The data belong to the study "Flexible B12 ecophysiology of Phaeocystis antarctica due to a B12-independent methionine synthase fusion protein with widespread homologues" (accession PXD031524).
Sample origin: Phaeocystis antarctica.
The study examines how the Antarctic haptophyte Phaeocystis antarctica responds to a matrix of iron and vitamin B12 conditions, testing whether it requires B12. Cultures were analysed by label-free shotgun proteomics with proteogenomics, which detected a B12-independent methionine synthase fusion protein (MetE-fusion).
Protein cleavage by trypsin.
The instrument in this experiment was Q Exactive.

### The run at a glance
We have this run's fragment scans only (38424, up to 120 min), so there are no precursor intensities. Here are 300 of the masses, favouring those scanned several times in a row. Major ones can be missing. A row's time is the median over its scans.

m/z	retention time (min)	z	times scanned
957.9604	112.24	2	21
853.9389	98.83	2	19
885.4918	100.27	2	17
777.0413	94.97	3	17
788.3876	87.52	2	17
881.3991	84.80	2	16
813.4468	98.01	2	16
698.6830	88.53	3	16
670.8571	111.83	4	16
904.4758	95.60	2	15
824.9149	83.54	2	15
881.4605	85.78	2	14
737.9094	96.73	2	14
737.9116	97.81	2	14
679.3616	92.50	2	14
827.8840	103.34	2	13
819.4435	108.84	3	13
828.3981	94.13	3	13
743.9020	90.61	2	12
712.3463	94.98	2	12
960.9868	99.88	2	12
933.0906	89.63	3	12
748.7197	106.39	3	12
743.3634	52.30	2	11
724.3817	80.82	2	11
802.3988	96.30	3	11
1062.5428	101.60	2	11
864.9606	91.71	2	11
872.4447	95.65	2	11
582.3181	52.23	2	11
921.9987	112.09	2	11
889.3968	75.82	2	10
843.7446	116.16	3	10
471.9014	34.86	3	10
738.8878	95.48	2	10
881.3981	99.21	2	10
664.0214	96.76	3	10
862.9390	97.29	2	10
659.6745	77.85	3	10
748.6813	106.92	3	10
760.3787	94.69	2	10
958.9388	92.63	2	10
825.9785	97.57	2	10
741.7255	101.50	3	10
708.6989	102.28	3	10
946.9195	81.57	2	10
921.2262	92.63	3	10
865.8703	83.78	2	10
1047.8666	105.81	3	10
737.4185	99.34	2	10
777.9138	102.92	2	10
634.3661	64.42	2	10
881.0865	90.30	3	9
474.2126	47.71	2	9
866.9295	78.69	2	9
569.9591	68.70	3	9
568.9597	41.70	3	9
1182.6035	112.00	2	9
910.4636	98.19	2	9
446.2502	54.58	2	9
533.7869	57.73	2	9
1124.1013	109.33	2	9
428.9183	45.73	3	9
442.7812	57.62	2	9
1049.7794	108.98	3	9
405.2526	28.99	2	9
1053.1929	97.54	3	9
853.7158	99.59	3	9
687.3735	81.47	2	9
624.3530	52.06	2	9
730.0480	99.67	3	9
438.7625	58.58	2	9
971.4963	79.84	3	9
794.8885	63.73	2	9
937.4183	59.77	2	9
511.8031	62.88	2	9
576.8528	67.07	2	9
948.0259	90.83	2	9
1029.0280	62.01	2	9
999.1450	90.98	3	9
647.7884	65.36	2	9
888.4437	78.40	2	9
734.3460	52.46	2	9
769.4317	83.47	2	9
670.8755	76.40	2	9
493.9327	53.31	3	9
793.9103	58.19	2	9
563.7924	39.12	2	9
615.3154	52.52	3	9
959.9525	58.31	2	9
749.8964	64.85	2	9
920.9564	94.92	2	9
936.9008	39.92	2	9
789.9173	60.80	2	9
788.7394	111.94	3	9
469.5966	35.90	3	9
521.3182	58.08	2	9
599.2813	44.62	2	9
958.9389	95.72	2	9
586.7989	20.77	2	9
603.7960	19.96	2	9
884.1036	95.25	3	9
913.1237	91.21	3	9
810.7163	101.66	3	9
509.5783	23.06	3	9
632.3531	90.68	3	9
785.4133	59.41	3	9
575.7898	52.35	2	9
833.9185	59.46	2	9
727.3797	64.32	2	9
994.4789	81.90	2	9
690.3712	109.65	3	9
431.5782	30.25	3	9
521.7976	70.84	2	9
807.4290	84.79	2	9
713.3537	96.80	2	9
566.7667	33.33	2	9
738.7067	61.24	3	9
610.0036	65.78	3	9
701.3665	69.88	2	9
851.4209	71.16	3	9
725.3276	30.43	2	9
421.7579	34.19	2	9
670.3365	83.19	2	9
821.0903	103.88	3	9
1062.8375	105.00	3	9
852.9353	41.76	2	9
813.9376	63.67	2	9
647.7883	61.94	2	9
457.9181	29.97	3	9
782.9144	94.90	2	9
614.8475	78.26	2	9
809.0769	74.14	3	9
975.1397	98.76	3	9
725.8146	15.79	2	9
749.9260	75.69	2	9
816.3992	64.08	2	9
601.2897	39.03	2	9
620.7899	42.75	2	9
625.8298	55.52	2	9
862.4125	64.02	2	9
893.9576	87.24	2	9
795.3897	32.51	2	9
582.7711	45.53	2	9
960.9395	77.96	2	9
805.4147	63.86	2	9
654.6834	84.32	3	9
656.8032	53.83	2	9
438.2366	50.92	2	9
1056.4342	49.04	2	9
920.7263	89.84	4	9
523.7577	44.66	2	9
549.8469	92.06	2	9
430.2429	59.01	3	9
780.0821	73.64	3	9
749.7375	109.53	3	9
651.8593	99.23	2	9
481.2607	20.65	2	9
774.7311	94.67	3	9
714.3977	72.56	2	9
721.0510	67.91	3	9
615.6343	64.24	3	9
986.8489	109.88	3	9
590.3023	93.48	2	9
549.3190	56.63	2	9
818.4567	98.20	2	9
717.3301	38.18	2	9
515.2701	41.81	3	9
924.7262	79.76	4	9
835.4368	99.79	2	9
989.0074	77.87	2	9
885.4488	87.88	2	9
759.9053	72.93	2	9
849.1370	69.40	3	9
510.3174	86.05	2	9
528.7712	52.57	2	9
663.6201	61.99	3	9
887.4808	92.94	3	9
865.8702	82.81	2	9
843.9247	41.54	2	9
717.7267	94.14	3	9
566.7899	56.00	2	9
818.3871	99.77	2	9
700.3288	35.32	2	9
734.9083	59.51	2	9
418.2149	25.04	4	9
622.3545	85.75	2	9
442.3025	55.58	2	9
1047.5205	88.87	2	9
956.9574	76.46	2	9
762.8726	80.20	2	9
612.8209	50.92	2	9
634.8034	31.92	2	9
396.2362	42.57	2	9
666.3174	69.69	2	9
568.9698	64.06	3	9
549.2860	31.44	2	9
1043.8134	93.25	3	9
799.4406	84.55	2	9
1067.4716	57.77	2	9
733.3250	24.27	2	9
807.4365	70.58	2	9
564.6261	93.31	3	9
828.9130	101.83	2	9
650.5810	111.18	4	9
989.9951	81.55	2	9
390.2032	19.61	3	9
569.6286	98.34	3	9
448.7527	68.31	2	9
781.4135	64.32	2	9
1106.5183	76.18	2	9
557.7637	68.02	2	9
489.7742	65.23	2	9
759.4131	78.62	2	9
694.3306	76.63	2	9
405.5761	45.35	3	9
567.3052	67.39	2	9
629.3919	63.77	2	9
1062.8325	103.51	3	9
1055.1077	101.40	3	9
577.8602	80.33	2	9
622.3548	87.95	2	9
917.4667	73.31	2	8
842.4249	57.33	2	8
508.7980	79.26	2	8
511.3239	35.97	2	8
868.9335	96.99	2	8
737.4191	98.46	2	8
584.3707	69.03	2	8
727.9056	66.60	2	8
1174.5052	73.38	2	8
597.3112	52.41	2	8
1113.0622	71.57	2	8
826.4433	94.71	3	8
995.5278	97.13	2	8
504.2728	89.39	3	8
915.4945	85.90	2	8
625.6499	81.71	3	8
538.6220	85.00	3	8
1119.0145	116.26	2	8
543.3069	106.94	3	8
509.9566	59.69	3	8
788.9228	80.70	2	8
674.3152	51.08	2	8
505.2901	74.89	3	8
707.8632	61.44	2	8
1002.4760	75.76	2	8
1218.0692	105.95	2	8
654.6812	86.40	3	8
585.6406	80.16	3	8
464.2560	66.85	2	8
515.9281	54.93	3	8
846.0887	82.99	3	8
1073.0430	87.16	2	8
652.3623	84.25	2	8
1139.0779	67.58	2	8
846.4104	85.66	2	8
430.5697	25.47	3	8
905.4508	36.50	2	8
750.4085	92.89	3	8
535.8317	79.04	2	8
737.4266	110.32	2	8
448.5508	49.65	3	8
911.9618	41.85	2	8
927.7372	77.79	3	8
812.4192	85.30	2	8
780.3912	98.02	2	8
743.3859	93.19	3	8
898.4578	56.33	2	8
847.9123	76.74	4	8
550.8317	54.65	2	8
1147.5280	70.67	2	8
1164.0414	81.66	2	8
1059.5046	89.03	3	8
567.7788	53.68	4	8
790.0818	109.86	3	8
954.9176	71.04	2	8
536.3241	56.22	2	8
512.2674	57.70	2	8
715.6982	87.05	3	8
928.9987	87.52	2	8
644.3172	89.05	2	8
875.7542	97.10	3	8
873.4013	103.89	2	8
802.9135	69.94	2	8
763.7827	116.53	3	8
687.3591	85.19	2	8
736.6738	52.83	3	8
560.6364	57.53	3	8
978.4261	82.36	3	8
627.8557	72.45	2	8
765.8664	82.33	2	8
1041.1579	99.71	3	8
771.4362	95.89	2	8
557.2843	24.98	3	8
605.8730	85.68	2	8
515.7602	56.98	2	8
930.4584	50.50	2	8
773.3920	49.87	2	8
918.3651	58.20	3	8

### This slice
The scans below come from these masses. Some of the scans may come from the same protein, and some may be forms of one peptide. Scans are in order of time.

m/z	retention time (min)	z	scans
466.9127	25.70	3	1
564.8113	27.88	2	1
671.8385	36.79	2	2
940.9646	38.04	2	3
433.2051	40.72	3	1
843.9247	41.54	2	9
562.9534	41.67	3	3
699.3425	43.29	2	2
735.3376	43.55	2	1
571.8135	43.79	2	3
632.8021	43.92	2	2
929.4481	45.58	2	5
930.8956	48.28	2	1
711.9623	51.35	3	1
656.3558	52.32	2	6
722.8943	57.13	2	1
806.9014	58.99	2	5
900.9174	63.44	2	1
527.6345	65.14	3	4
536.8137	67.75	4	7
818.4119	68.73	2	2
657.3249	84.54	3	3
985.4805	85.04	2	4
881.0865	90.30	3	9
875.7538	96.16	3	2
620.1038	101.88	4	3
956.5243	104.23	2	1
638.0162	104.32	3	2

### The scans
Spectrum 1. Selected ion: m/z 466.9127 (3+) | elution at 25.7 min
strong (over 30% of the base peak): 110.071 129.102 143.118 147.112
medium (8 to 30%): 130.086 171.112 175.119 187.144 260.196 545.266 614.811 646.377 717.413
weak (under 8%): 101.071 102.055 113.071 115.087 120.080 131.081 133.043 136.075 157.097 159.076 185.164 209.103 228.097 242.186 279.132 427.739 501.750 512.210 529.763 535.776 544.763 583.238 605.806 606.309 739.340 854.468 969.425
Proposed peptide: AVGTSEHAGVTELK 99%
Peaks accounted for: E immonium 102.06, H immonium 110.07, y1-H2O 129.10, y1-NH3 130.09, int(GT-CO) 131.08, a2 143.12, y1 147.11, int(VG) 157.10, int(GT) 159.08, b2 171.11, int(HA) 209.10, y2-H2O 242.19, y2 260.20, y8^2 427.74, y10^2 535.78, y12-H2O^2 605.81, y12^2 614.81, y6 646.38, y7 717.41, y8 854.47

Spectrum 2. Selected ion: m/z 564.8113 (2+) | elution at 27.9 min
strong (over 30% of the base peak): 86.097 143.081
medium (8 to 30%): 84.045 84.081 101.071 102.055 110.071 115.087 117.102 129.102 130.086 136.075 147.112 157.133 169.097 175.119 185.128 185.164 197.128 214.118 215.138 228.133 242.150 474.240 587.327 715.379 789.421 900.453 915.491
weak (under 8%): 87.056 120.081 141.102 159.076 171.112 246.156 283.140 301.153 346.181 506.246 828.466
Proposed peptide: AAASLQLQGNR 99%
Peaks accounted for: Q-NH3 immonium 84.05, L/I immonium 86.10, N immonium 87.06, Q immonium 101.07, a2 115.09, b2 143.08, int(AS) 159.08, y1 175.12, b3 214.12, int(LQ) 242.15, b4-H2O 283.14, b4 301.15, y3 346.18, y4 474.24, y5 587.33, y6 715.38, y7 828.47, y8 915.49

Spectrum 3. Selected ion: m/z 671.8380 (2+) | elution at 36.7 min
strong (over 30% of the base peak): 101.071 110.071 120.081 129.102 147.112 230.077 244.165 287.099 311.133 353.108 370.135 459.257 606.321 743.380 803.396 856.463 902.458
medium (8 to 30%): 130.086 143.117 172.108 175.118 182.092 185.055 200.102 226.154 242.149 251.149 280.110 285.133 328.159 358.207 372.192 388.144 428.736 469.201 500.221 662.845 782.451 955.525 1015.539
Proposed peptide: unassigned

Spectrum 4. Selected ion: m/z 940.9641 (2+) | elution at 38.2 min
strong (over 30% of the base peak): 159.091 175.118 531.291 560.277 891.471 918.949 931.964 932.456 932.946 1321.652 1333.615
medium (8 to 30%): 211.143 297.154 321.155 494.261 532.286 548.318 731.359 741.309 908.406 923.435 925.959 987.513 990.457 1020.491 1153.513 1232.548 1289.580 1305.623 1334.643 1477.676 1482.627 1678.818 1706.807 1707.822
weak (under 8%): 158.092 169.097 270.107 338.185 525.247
Proposed peptide: AGSSTRPGFEGGQTPLYR 90%
Peaks accounted for: y1-NH3 158.09, y1 175.12, int(PL) 211.14, y2-NH3 321.16, y2 338.19, y4-NH3 531.29, a6 532.29, y4 548.32, b6 560.28, y8 891.47, parent-H2O^2 931.96, parent-NH3^2 932.46, b10 990.46, y9 1020.49, b13 1232.55, a14 1305.62, y12 1321.65, b14 1333.62, a17 1678.82, b17 1706.81

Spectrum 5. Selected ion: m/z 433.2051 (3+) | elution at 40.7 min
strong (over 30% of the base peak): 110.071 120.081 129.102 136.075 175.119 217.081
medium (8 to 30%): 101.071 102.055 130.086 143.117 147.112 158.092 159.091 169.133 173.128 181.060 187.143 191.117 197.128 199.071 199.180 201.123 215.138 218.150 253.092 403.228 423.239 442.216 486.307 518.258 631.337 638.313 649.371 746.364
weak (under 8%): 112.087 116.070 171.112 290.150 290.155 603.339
Proposed peptide: DEGLHDIDIDR 99%
Peaks accounted for: E immonium 102.06, H immonium 110.07, R-NH3 immonium 112.09, y1-NH3 158.09, y1 175.12, a2 217.08, y2 290.15, y3 403.23, y7^2 442.22, y4 518.26, y5 631.34, y6 746.36

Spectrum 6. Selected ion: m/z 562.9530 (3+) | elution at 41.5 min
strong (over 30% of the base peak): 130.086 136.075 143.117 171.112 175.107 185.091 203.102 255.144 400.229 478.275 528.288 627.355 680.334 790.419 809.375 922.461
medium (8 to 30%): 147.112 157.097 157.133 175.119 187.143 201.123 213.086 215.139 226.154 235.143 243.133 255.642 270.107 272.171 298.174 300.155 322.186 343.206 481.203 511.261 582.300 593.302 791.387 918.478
Proposed peptide: AEVLSGKESAWEAGPR 90%
Peaks accounted for: y1 175.12, y2-NH3 255.14, y2 272.17, b3 300.16, y4 400.23, y5-H2O 511.26
Probable second peptide in the scan: TTLESDGVFR/2 at m/z 562.78, with b2 203.10, y2 322.19, y4 478.28, y5 593.30, y6 680.33, y7 809.38, y8 922.46

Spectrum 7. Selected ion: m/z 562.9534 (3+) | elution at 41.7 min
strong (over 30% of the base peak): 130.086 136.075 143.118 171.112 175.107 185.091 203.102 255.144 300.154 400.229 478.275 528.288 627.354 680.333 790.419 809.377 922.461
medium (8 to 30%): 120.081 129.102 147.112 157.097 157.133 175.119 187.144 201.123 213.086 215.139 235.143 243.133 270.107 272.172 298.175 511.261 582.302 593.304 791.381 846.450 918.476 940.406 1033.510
The same precursor as scan 6 and at about the same time. Recurring here: that scan's b3, y1, y2 and y4.
Proposed peptide: AEVLSGKESAWEAGPR 90%
Peaks accounted for: y1 175.12, y2-NH3 255.14, y2 272.17, b3 300.15, y4 400.23, y5-H2O 511.26

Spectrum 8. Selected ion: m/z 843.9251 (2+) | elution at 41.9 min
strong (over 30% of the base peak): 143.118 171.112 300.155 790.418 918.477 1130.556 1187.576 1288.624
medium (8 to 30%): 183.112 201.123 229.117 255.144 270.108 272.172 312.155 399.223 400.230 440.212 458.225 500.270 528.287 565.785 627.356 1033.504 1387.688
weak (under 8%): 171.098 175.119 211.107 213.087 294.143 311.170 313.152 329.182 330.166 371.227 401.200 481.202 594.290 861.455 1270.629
The same neutral mass as scan 6, in a different charge state and at about the same time. Recurring here: that scan's b3, y1, y2 and y4.
Proposed peptide: AEVLSGKESAWEAGPR 85%
Peaks accounted for: y1 175.12, int(LS-H2O) 183.11, int(LS) 201.12, int(EV-H2O) 211.11, int(EV) 229.12, y2-NH3 255.14, y2 272.17, b3 300.16, y4 400.23, b5 500.27, y10^2 565.79, y11^2 594.29, y10 1130.56, y11 1187.58, y13 1387.69

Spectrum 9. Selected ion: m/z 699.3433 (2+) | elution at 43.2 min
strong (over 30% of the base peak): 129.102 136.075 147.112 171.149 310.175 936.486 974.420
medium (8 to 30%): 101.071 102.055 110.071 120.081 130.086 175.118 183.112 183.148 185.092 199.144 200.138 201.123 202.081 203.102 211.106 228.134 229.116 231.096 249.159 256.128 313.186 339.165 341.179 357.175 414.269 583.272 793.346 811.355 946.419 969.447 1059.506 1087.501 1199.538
Proposed peptide: VVTESDLAFDSSK 90%
Peaks accounted for: E immonium 102.06, F immonium 120.08, y1-H2O 129.10, y1-NH3 130.09, y1 147.11, a2 171.15, b2 199.14, y5 583.27, y9 969.45, b10-H2O 1059.51, y11 1199.54

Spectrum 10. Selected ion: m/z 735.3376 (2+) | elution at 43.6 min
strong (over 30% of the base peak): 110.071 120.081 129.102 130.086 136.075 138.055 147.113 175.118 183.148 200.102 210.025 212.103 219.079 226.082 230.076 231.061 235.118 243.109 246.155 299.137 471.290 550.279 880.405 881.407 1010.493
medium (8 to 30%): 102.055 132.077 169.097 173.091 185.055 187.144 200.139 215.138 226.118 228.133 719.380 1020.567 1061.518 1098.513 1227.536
Proposed peptide: NQEFQYAVEDAR 90%
Peaks accounted for: E immonium 102.06, F immonium 120.08, Y immonium 136.08, y1 175.12, b2-NH3 226.08, b2 243.11, y2 246.16, y9 1098.51

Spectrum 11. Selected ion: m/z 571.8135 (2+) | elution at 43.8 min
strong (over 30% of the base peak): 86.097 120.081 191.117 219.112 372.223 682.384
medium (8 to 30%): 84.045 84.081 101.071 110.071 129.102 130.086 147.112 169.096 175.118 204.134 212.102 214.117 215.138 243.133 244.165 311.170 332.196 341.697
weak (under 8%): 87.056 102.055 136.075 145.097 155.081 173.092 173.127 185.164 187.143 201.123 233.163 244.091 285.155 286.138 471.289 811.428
Proposed peptide: AFLEPNVPAGK 99%
Peaks accounted for: E-H2O immonium 84.05, K-NH3 immonium 84.08, L/I immonium 86.10, N immonium 87.06, E immonium 102.06, F immonium 120.08, y1-H2O 129.10, y1-NH3 130.09, y1 147.11, int(PA) 169.10, a2 191.12, y2 204.13, int(PN) 212.10, int(NV) 214.12, int(LE-CO) 215.14, b2 219.11, int(LE) 243.13, int(PNV) 311.17, b3 332.20, y7^2 341.70, y4 372.22, y5 471.29, y7 682.38, y8 811.43

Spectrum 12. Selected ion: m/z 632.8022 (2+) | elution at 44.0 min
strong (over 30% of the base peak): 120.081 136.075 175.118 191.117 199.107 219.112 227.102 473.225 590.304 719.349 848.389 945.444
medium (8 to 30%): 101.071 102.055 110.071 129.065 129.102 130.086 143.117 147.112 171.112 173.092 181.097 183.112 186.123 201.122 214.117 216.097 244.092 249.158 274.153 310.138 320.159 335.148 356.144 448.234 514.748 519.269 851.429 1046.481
Proposed peptide: FATPEEAALC(+57.02)R 99%
Peaks accounted for: E immonium 102.06, F immonium 120.08, int(TP-CO) 171.11, int(AT) 173.09, y1 175.12, int(TP-H2O) 181.10, a2 191.12, int(TP) 199.11, b2 219.11, int(PE) 227.10, b3 320.16, y2 335.15, int(PEE) 356.14, y3 448.23, y8^2 473.23, y9-H2O^2 514.75, y4 519.27, y5 590.30, y6 719.35, y7 848.39, y8 945.44, y9 1046.48

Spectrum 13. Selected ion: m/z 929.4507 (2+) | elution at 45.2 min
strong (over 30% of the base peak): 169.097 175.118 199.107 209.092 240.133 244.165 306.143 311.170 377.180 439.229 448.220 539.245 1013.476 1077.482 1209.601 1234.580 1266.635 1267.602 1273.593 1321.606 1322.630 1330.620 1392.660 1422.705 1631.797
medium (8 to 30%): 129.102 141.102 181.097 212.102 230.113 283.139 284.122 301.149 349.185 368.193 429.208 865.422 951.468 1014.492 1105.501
Proposed peptide: AASAAGVGPVPM(+15.99)TVEEAER 90%
Peaks accounted for: y1 175.12, b3-H2O 212.10, b3 230.11, b4-H2O 283.14, b4 301.15, int(GVGP) 311.17, b6 429.21, y9^2 539.25, y9 1077.48, y11-CH4SO 1209.60, y11 1273.59, y12 1330.62

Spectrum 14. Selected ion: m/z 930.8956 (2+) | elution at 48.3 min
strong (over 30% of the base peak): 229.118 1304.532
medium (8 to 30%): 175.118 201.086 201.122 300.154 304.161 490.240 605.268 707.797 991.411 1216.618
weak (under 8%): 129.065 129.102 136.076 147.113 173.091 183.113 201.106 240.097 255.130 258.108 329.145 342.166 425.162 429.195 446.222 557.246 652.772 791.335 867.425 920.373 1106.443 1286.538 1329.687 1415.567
Proposed peptide: DLAEQPTDAEADDWER 99%
Peaks accounted for: int(AE-CO) 173.09, y1 175.12, int(AE) 201.09, a2 201.12, b2 229.12, int(EQ-H2O) 240.10, int(EQ) 258.11, b3 300.15, y2 304.16, int(AEQ) 329.15, b4 429.20, y3 490.24, y4 605.27, y11^2 652.77, y12-H2O^2 707.80, y6 791.34, y7 920.37, y8 991.41, y9 1106.44, y11-H2O 1286.54, y11 1304.53, y12-NH3 1415.57

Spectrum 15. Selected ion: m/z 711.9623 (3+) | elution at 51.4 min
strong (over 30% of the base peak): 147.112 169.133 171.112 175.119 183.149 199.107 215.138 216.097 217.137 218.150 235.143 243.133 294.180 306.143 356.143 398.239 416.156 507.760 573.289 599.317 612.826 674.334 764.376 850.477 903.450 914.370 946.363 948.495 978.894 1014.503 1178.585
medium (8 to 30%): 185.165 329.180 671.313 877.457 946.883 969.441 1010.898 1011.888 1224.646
Proposed peptide: IEDDC(+57.02)DRDFFM(+15.99)TPEEAK 90%
Peaks accounted for: y1 147.11, a2 215.14, y2 218.15, b2 243.13, y3-H2O 329.18, int(PEE) 356.14, y5 573.29, y6 674.33, y15-CH4SO^2 914.37, y15^2 946.36, y16-CH4SO^2 978.89, y16^2 1010.90

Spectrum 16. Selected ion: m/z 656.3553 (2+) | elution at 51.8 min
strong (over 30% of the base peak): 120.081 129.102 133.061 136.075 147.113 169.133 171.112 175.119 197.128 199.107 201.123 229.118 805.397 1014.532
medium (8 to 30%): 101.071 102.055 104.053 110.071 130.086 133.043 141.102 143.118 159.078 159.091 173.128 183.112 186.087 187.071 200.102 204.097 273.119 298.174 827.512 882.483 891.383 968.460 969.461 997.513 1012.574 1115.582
Proposed peptide: VPTPARPELFAN 90%
Peaks accounted for: E immonium 102.06, F immonium 120.08, y1 133.06, a2 169.13, y2-H2O 186.09, y2-NH3 187.07, b2 197.13, y2 204.10, b3 298.17, y9-NH3 997.51, y9 1014.53, y10 1115.58

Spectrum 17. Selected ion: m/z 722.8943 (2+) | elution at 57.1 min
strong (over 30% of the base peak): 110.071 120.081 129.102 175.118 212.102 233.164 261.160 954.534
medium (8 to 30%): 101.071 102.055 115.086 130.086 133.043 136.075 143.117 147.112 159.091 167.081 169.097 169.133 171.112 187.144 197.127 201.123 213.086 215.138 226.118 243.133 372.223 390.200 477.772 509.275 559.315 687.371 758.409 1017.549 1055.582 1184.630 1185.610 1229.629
Proposed peptide: FLETPVAQAAIER 99%
Peaks accounted for: Q immonium 101.07, E immonium 102.06, F immonium 120.08, int(VA-CO) 143.12, int(PV-CO) 169.13, int(VA) 171.11, y1 175.12, int(PV) 197.13, int(LE-CO) 215.14, a2 233.16, int(LE) 243.13, b2 261.16, b3 390.20, y9^2 477.77, y5 559.32, b6 687.37, b7 758.41, y9 954.53, y10 1055.58, y11 1184.63

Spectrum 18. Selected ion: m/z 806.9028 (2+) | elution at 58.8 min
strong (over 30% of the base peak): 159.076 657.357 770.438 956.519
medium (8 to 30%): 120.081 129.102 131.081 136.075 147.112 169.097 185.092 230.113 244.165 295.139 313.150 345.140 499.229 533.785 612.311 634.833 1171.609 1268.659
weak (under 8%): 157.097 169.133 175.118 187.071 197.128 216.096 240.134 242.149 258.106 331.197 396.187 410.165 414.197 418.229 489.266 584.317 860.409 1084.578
Proposed peptide: SAADPSQWLPAASSPK 99%
Peaks accounted for: y1-H2O 129.10, a2 131.08, y1 147.11, int(PS-CO) 157.10, b2 159.08, int(PA) 169.10, int(PS) 185.09, int(AD) 187.07, int(SQ) 216.10, b3 230.11, int(PAA) 240.13, y2 244.17, int(AAD) 258.11, int(PSQ-H2O) 295.14, int(PSQ) 313.15, y3 331.20, b4 345.14, int(PAASS) 414.20, y4 418.23, y5 489.27, int(PSQW) 499.23, y10-H2O^2 533.79, int(PSQWL) 612.31, y12^2 634.83, y7 657.36, y8 770.44, y9 956.52, y10 1084.58, y11 1171.61, y12 1268.66

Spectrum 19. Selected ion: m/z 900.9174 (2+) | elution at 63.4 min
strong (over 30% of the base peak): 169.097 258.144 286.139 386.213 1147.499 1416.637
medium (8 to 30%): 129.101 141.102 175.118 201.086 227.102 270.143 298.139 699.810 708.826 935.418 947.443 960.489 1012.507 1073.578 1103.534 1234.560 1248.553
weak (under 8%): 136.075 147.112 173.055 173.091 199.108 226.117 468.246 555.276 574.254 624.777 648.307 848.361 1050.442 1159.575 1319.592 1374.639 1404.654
Proposed peptide: DGLVPATPDASEFDPNR 90%
Peaks accounted for: int(PA-CO) 141.10, int(PA) 169.10, b2 173.06, int(AT) 173.09, y1 175.12, int(TP) 199.11, a3 258.14, int(PAT) 270.14, b3 286.14, y3 386.21, y10^2 574.25, y11^2 624.78, y5 648.31, y13-H2O^2 699.81, y13^2 708.83, y8 935.42, y9 1050.44, y10 1147.50, y11 1248.55, y12 1319.59, y13 1416.64

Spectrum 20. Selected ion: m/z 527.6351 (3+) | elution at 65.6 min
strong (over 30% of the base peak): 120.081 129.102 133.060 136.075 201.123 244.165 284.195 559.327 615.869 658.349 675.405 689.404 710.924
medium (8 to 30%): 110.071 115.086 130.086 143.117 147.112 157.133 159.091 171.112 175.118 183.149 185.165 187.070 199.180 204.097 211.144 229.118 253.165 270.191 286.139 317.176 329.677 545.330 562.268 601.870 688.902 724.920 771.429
Proposed peptide: IRVPTPARPELFAN 90%
Peaks accounted for: F immonium 120.08, y1 133.06, y2-NH3 187.07, y2 204.10, b2-NH3 253.17, b2 270.19, b10^2 559.33, b11^2 615.87, b12^2 689.40, b13^2 724.92

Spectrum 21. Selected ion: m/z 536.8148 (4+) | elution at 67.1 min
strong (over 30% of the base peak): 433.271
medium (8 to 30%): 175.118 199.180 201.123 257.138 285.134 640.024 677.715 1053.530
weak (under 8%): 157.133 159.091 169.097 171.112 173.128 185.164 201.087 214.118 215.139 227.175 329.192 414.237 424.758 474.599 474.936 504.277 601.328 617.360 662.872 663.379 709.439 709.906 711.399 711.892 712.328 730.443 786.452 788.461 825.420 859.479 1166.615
Proposed peptide: IIGATNRPDIIDPAVLRPGR 85%
Peaks accounted for: int(PA) 169.10, int(IG) 171.11, y1 175.12, a2 199.18, b2 227.18, y3 329.19, y8-NH3^2 424.76, y8^2 433.27, y18^3 640.02, y19^3 677.72, y13^2 709.91

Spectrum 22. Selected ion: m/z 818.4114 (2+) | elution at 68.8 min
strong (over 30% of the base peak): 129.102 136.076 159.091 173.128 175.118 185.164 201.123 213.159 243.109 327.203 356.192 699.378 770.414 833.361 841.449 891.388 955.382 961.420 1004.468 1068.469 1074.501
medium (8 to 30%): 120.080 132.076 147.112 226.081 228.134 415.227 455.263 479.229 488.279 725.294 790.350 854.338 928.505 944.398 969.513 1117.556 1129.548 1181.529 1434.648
Proposed peptide: VINQILTEMDGM(+15.99)GAK 85%
Peaks accounted for: y1-H2O 129.10, y1 147.11, a2 185.16, y2-NH3 201.12, b2 213.16, b3 327.20, int(INQ) 356.19, y5-CH4SO 415.23, b4 455.26, y5 479.23, y7 725.29, y8 854.34, y9-CH4SO 891.39, y9 955.38, y10-CH4SO 1004.47, y10 1068.47, y11-CH4SO 1117.56
Probable second peptide in the scan: TVSSWLQDDDELAR/2 at m/z 817.88, with y1 175.12, y4 488.28, y7 833.36, y8 961.42, y9 1074.50, y12 1434.65

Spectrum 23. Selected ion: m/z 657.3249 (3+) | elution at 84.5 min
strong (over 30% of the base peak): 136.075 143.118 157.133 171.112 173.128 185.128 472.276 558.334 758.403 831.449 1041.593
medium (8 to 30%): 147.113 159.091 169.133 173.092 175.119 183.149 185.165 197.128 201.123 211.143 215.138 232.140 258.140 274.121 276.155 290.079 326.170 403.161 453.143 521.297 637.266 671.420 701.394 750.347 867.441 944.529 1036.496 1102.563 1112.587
Proposed peptide: ALLC(+57.02)EYIADYTGQPVEK 90%
Peaks accounted for: Y immonium 136.08, y1 147.11, a2 157.13, b2 185.13, y2 276.16, int(PVE) 326.17, int(LC(+57.02)E) 403.16, int(C(+57.02)EY) 453.14, y4 472.28, b6 750.35, y7 758.40, y9 1036.50

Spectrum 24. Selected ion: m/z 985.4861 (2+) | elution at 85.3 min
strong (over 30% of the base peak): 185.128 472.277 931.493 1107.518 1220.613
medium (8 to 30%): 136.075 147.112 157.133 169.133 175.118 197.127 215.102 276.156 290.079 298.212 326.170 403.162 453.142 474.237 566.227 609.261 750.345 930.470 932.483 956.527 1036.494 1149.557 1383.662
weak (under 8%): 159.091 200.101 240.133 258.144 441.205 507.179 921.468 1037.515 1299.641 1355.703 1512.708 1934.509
The same neutral mass as scan 23, in a different charge state. The peaks in common include scan 23's b2, b6, y1, y2, y4 and y9.
Proposed peptide: ALLC(+57.02)EYIADYTGQPVEK 99%
Peaks accounted for: Y immonium 136.08, y1 147.11, a2 157.13, int(PV-CO) 169.13, b2 185.13, int(PV) 197.13, y2-H2O 258.14, y2 276.16, int(C(+57.02)E) 290.08, b3 298.21, int(PVE) 326.17, int(LC(+57.02)E) 403.16, int(C(+57.02)EY) 453.14, y4 472.28, int(LC(+57.02)EY) 566.23, b6 750.35, y8 921.47, y9 1036.49, y10 1107.52, y11 1220.61, y12 1383.66, y13 1512.71

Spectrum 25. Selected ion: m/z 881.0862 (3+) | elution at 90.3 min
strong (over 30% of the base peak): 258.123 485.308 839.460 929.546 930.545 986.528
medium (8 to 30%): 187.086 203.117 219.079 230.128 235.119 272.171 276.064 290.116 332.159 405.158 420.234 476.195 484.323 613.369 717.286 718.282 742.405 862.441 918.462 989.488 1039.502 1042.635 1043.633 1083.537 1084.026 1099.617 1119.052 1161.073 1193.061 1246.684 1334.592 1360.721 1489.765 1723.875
Proposed peptide: AWM(+15.99)AAQDQPHENFIFPEEVLPR 99%
Peaks accounted for: int(M(+15.99)A) 219.08, a2 230.13, int(PH) 235.12, b2 258.12, y2 272.17, int(M(+15.99)AA) 290.12, b3 405.16, y7^2 420.23, b4 476.20, y4 484.32, y5 613.37, y6 742.41, y7 839.46, y14^2 862.44, y8 986.53, y17-NH3^2 1039.50, y18^2 1083.54, y9 1099.62, y19^2 1119.05, y10 1246.68, y11 1360.72, y12 1489.77, y14 1723.88

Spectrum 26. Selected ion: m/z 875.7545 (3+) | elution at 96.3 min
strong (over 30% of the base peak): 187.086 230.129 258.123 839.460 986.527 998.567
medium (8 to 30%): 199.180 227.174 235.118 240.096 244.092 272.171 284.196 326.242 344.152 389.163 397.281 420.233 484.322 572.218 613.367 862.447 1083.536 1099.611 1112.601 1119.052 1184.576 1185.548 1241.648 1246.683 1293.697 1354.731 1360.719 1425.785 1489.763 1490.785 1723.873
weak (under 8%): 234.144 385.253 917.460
Against scan 25, the neutral mass is about 16.00 Da lighter. The peaks in common include that scan's y9, y10, y11, y12, y14, y14^2, y18^2 and y19^2. Shifted by that mass: scan 25's b3 to 389.16.
Proposed peptide: AWMAAQDQPHENFIFPEEVLPR 99%
Peaks accounted for: a2 230.13, int(PH) 235.12, int(QD) 244.09, b2 258.12, y2 272.17, y3 385.25, b3 389.16, y7^2 420.23, y4 484.32, y5 613.37, y7 839.46, y14^2 862.45, y15-H2O^2 917.46, y8 986.53, y18^2 1083.54, y9 1099.61, y19^2 1119.05, y20^2 1184.58, y10 1246.68, y11 1360.72, y12 1489.76, y14 1723.87

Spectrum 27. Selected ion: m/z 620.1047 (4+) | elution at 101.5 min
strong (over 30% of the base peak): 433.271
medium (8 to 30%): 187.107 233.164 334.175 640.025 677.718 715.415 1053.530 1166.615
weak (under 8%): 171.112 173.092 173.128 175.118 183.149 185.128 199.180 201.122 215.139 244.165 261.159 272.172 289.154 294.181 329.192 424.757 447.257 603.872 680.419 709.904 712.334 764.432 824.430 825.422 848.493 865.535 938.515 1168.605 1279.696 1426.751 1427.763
Against scan 21, this peptide measures about 333.16 Da heavier. Shared peaks include scan 21's y1, y3, y8^2, y13^2, y18^3 and y19^3.
Proposed peptide: SVFIIGATNRPDIIDPAVLRPGR 90%
Peaks accounted for: int(IG) 171.11, int(AT) 173.09, y1 175.12, b2 187.11, int(FI-CO) 233.16, int(FI) 261.16, y3 329.19, b3 334.18, y8-NH3^2 424.76, y8^2 433.27, b4 447.26, y11^2 603.87, y18^3 640.03, y19^3 677.72, y6-NH3 680.42, y13^2 709.90, y20^3 715.42, y21^3 764.43, y8 865.54

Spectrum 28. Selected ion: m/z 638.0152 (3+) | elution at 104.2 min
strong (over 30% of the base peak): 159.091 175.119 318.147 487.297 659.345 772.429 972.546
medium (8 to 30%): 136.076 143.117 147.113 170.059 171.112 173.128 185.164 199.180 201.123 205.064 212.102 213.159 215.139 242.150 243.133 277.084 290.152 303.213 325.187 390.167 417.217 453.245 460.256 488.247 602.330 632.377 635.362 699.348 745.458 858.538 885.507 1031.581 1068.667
Proposed peptide: M(+15.99)GLVAPNLQSLIGDAVAAR 99%
Peaks accounted for: int(GL-CO) 143.12, int(GL) 171.11, int(SL-CO) 173.13, y1 175.12, int(LV-CO) 185.16, int(SL) 201.12, b2 205.06, int(PN) 212.10, int(LV) 213.16, int(LQ) 242.15, a3 290.15, b3 318.15, int(PNL) 325.19, b4 417.22, int(PNLQ) 453.25, y5 487.30, y6 602.33, y7 659.35, b7 699.35, y8 772.43, y9 885.51, y10 972.55

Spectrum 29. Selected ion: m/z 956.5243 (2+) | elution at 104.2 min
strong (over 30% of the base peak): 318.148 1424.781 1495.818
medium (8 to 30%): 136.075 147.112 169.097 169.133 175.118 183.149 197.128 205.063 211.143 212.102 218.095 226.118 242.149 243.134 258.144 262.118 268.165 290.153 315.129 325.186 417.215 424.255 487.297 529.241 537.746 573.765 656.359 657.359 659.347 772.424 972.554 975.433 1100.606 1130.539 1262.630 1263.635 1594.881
The same neutral mass as scan 28, at another charge and at about the same time. Recurring here: that scan's b2, b3, b4, y1, y5, y7 and y8.
Proposed peptide: M(+15.99)GLVAPNLQSLIGDAVAAR 90%
Peaks accounted for: int(AP) 169.10, y1 175.12, b2 205.06, int(PN) 212.10, int(LQ) 242.15, int(VAP) 268.17, a3 290.15, b3 318.15, int(PNL) 325.19, b4 417.22, b5-CH4SO 424.26, y5 487.30, y7 659.35, y8 772.42, y11 1100.61, y14 1424.78, y15 1495.82, y16 1594.88

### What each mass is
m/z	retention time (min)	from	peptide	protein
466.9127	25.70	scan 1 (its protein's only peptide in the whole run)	AVGTSEHAGVTELK	Uncharacterized protein (A0A7S0EMN8) (rests on one peptide)
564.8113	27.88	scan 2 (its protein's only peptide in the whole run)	AAASLQLQGNR	VDE lipocalin domain-containing protein (A0A7S0HHD0) (rests on one peptide)
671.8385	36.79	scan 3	not assigned	-
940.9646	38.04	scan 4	AGSSTRPGFEGGQTPLYR	Large ribosomal subunit protein uL15/eL18 domain-containing protein (A0A7S0HXP0)
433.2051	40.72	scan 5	DEGLHDIDIDR	Translocon-associated protein subunit alpha (A0A7S0EDI2)
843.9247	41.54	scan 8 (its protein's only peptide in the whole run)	AEVLSGKESAWEAGPR	Peroxin-5 (A0A7S0F2R6) (rests on one peptide)
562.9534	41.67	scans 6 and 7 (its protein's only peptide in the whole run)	AEVLSGKESAWEAGPR	Peroxin-5 (A0A7S0F2R6) (rests on one peptide)
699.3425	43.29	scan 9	VVTESDLAFDSSK	Uncharacterized protein (A0A7S0I6E4)
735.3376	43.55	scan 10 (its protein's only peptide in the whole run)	NQEFQYAVEDAR	Plus3 domain-containing protein (A0A7S0E580) (rests on one peptide)
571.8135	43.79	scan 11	AFLEPNVPAGK	Nucleolar protein 56 (A0A7S0EYM4)
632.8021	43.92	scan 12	FATPEEAALC(+57.02)R	AP2/ERF domain-containing protein (A0A7S0HSM6)
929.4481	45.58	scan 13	AASAAGVGPVPM(+15.99)TVEEAER	AP2/ERF domain-containing protein (A0A7S0HSM6)
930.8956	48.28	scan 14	DLAEQPTDAEADDWER	Uncharacterized protein (A0A7S0I6E4)
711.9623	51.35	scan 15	IEDDC(+57.02)DRDFFM(+15.99)TPEEAK	ATP-dependent Clp protease proteolytic subunit (A0A7S0EWF6)
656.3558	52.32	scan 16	VPTPARPELFAN	ATP-dependent Clp protease proteolytic subunit (A0A7S0EWF6)
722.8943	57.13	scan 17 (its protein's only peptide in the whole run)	FLETPVAQAAIER	Armadillo repeat-containing protein 6 (A0A7S0EUY2) (rests on one peptide)
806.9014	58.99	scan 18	SAADPSQWLPAASSPK	Translocon-associated protein subunit alpha (A0A7S0EDI2)
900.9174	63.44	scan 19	DGLVPATPDASEFDPNR	LamG domain-containing protein (A0A7S0E362)
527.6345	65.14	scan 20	IRVPTPARPELFAN	ATP-dependent Clp protease proteolytic subunit (A0A7S0EWF6)
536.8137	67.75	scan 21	IIGATNRPDIIDPAVLRPGR	AAA+ ATPase domain-containing protein (A0A7S0EFU5)
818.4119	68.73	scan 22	VINQILTEMDGM(+15.99)GAK	AAA+ ATPase domain-containing protein (A0A7S0EFU5)
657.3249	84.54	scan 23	ALLC(+57.02)EYIADYTGQPVEK	ATP-dependent Clp protease proteolytic subunit (A0A7S0EWF6)
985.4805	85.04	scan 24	ALLC(+57.02)EYIADYTGQPVEK	ATP-dependent Clp protease proteolytic subunit (A0A7S0EWF6)
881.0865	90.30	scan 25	AWM(+15.99)AAQDQPHENFIFPEEVLPR	psbD
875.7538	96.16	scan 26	AWMAAQDQPHENFIFPEEVLPR	psbD
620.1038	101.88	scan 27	SVFIIGATNRPDIIDPAVLRPGR	AAA+ ATPase domain-containing protein (A0A7S0EFU5)
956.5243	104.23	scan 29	M(+15.99)GLVAPNLQSLIGDAVAAR	Nucleolar protein 56 (A0A7S0EYM4)
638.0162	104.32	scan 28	M(+15.99)GLVAPNLQSLIGDAVAAR	Nucleolar protein 56 (A0A7S0EYM4)

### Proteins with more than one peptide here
- Scans 5 and 18: 2 peptides of Translocon-associated protein subunit alpha (PANT1444_LOCUS7223, A0A7S0EDI2). These scans cover residues 21-31 and 219-234 of its 244 residues.
- Scans 9 and 14: 2 peptides of Uncharacterized protein (PANT1444_LOCUS21898, A0A7S0I6E4). These scans cover residues 297-325 of its 332 residues.
- Scans 11, 28 and 29: 2 peptides of Nucleolar protein 56 (PANT1444_LOCUS14298, A0A7S0EYM4). These scans cover residues 87-97 and 302-320 of its 517 residues.
- Scans 12 and 13: 2 peptides of AP2/ERF domain-containing protein (PANT1444_LOCUS14743, A0A7S0HSM6). These scans cover residues 124-134 and 143-161 of its 199 residues.
- Scans 15, 16, 20, 23 and 24: 4 peptides of ATP-dependent Clp protease proteolytic subunit (PANT1444_LOCUS13481, A0A7S0EWF6). These scans cover residues 208-241 and 254-267 of its 267 residues.
- Scans 21, 22 and 27: 3 peptides of AAA+ ATPase domain-containing protein (PANT1444_LOCUS8165, A0A7S0EFU5). These scans cover residues 240-254 and 256-278 of its 281 residues.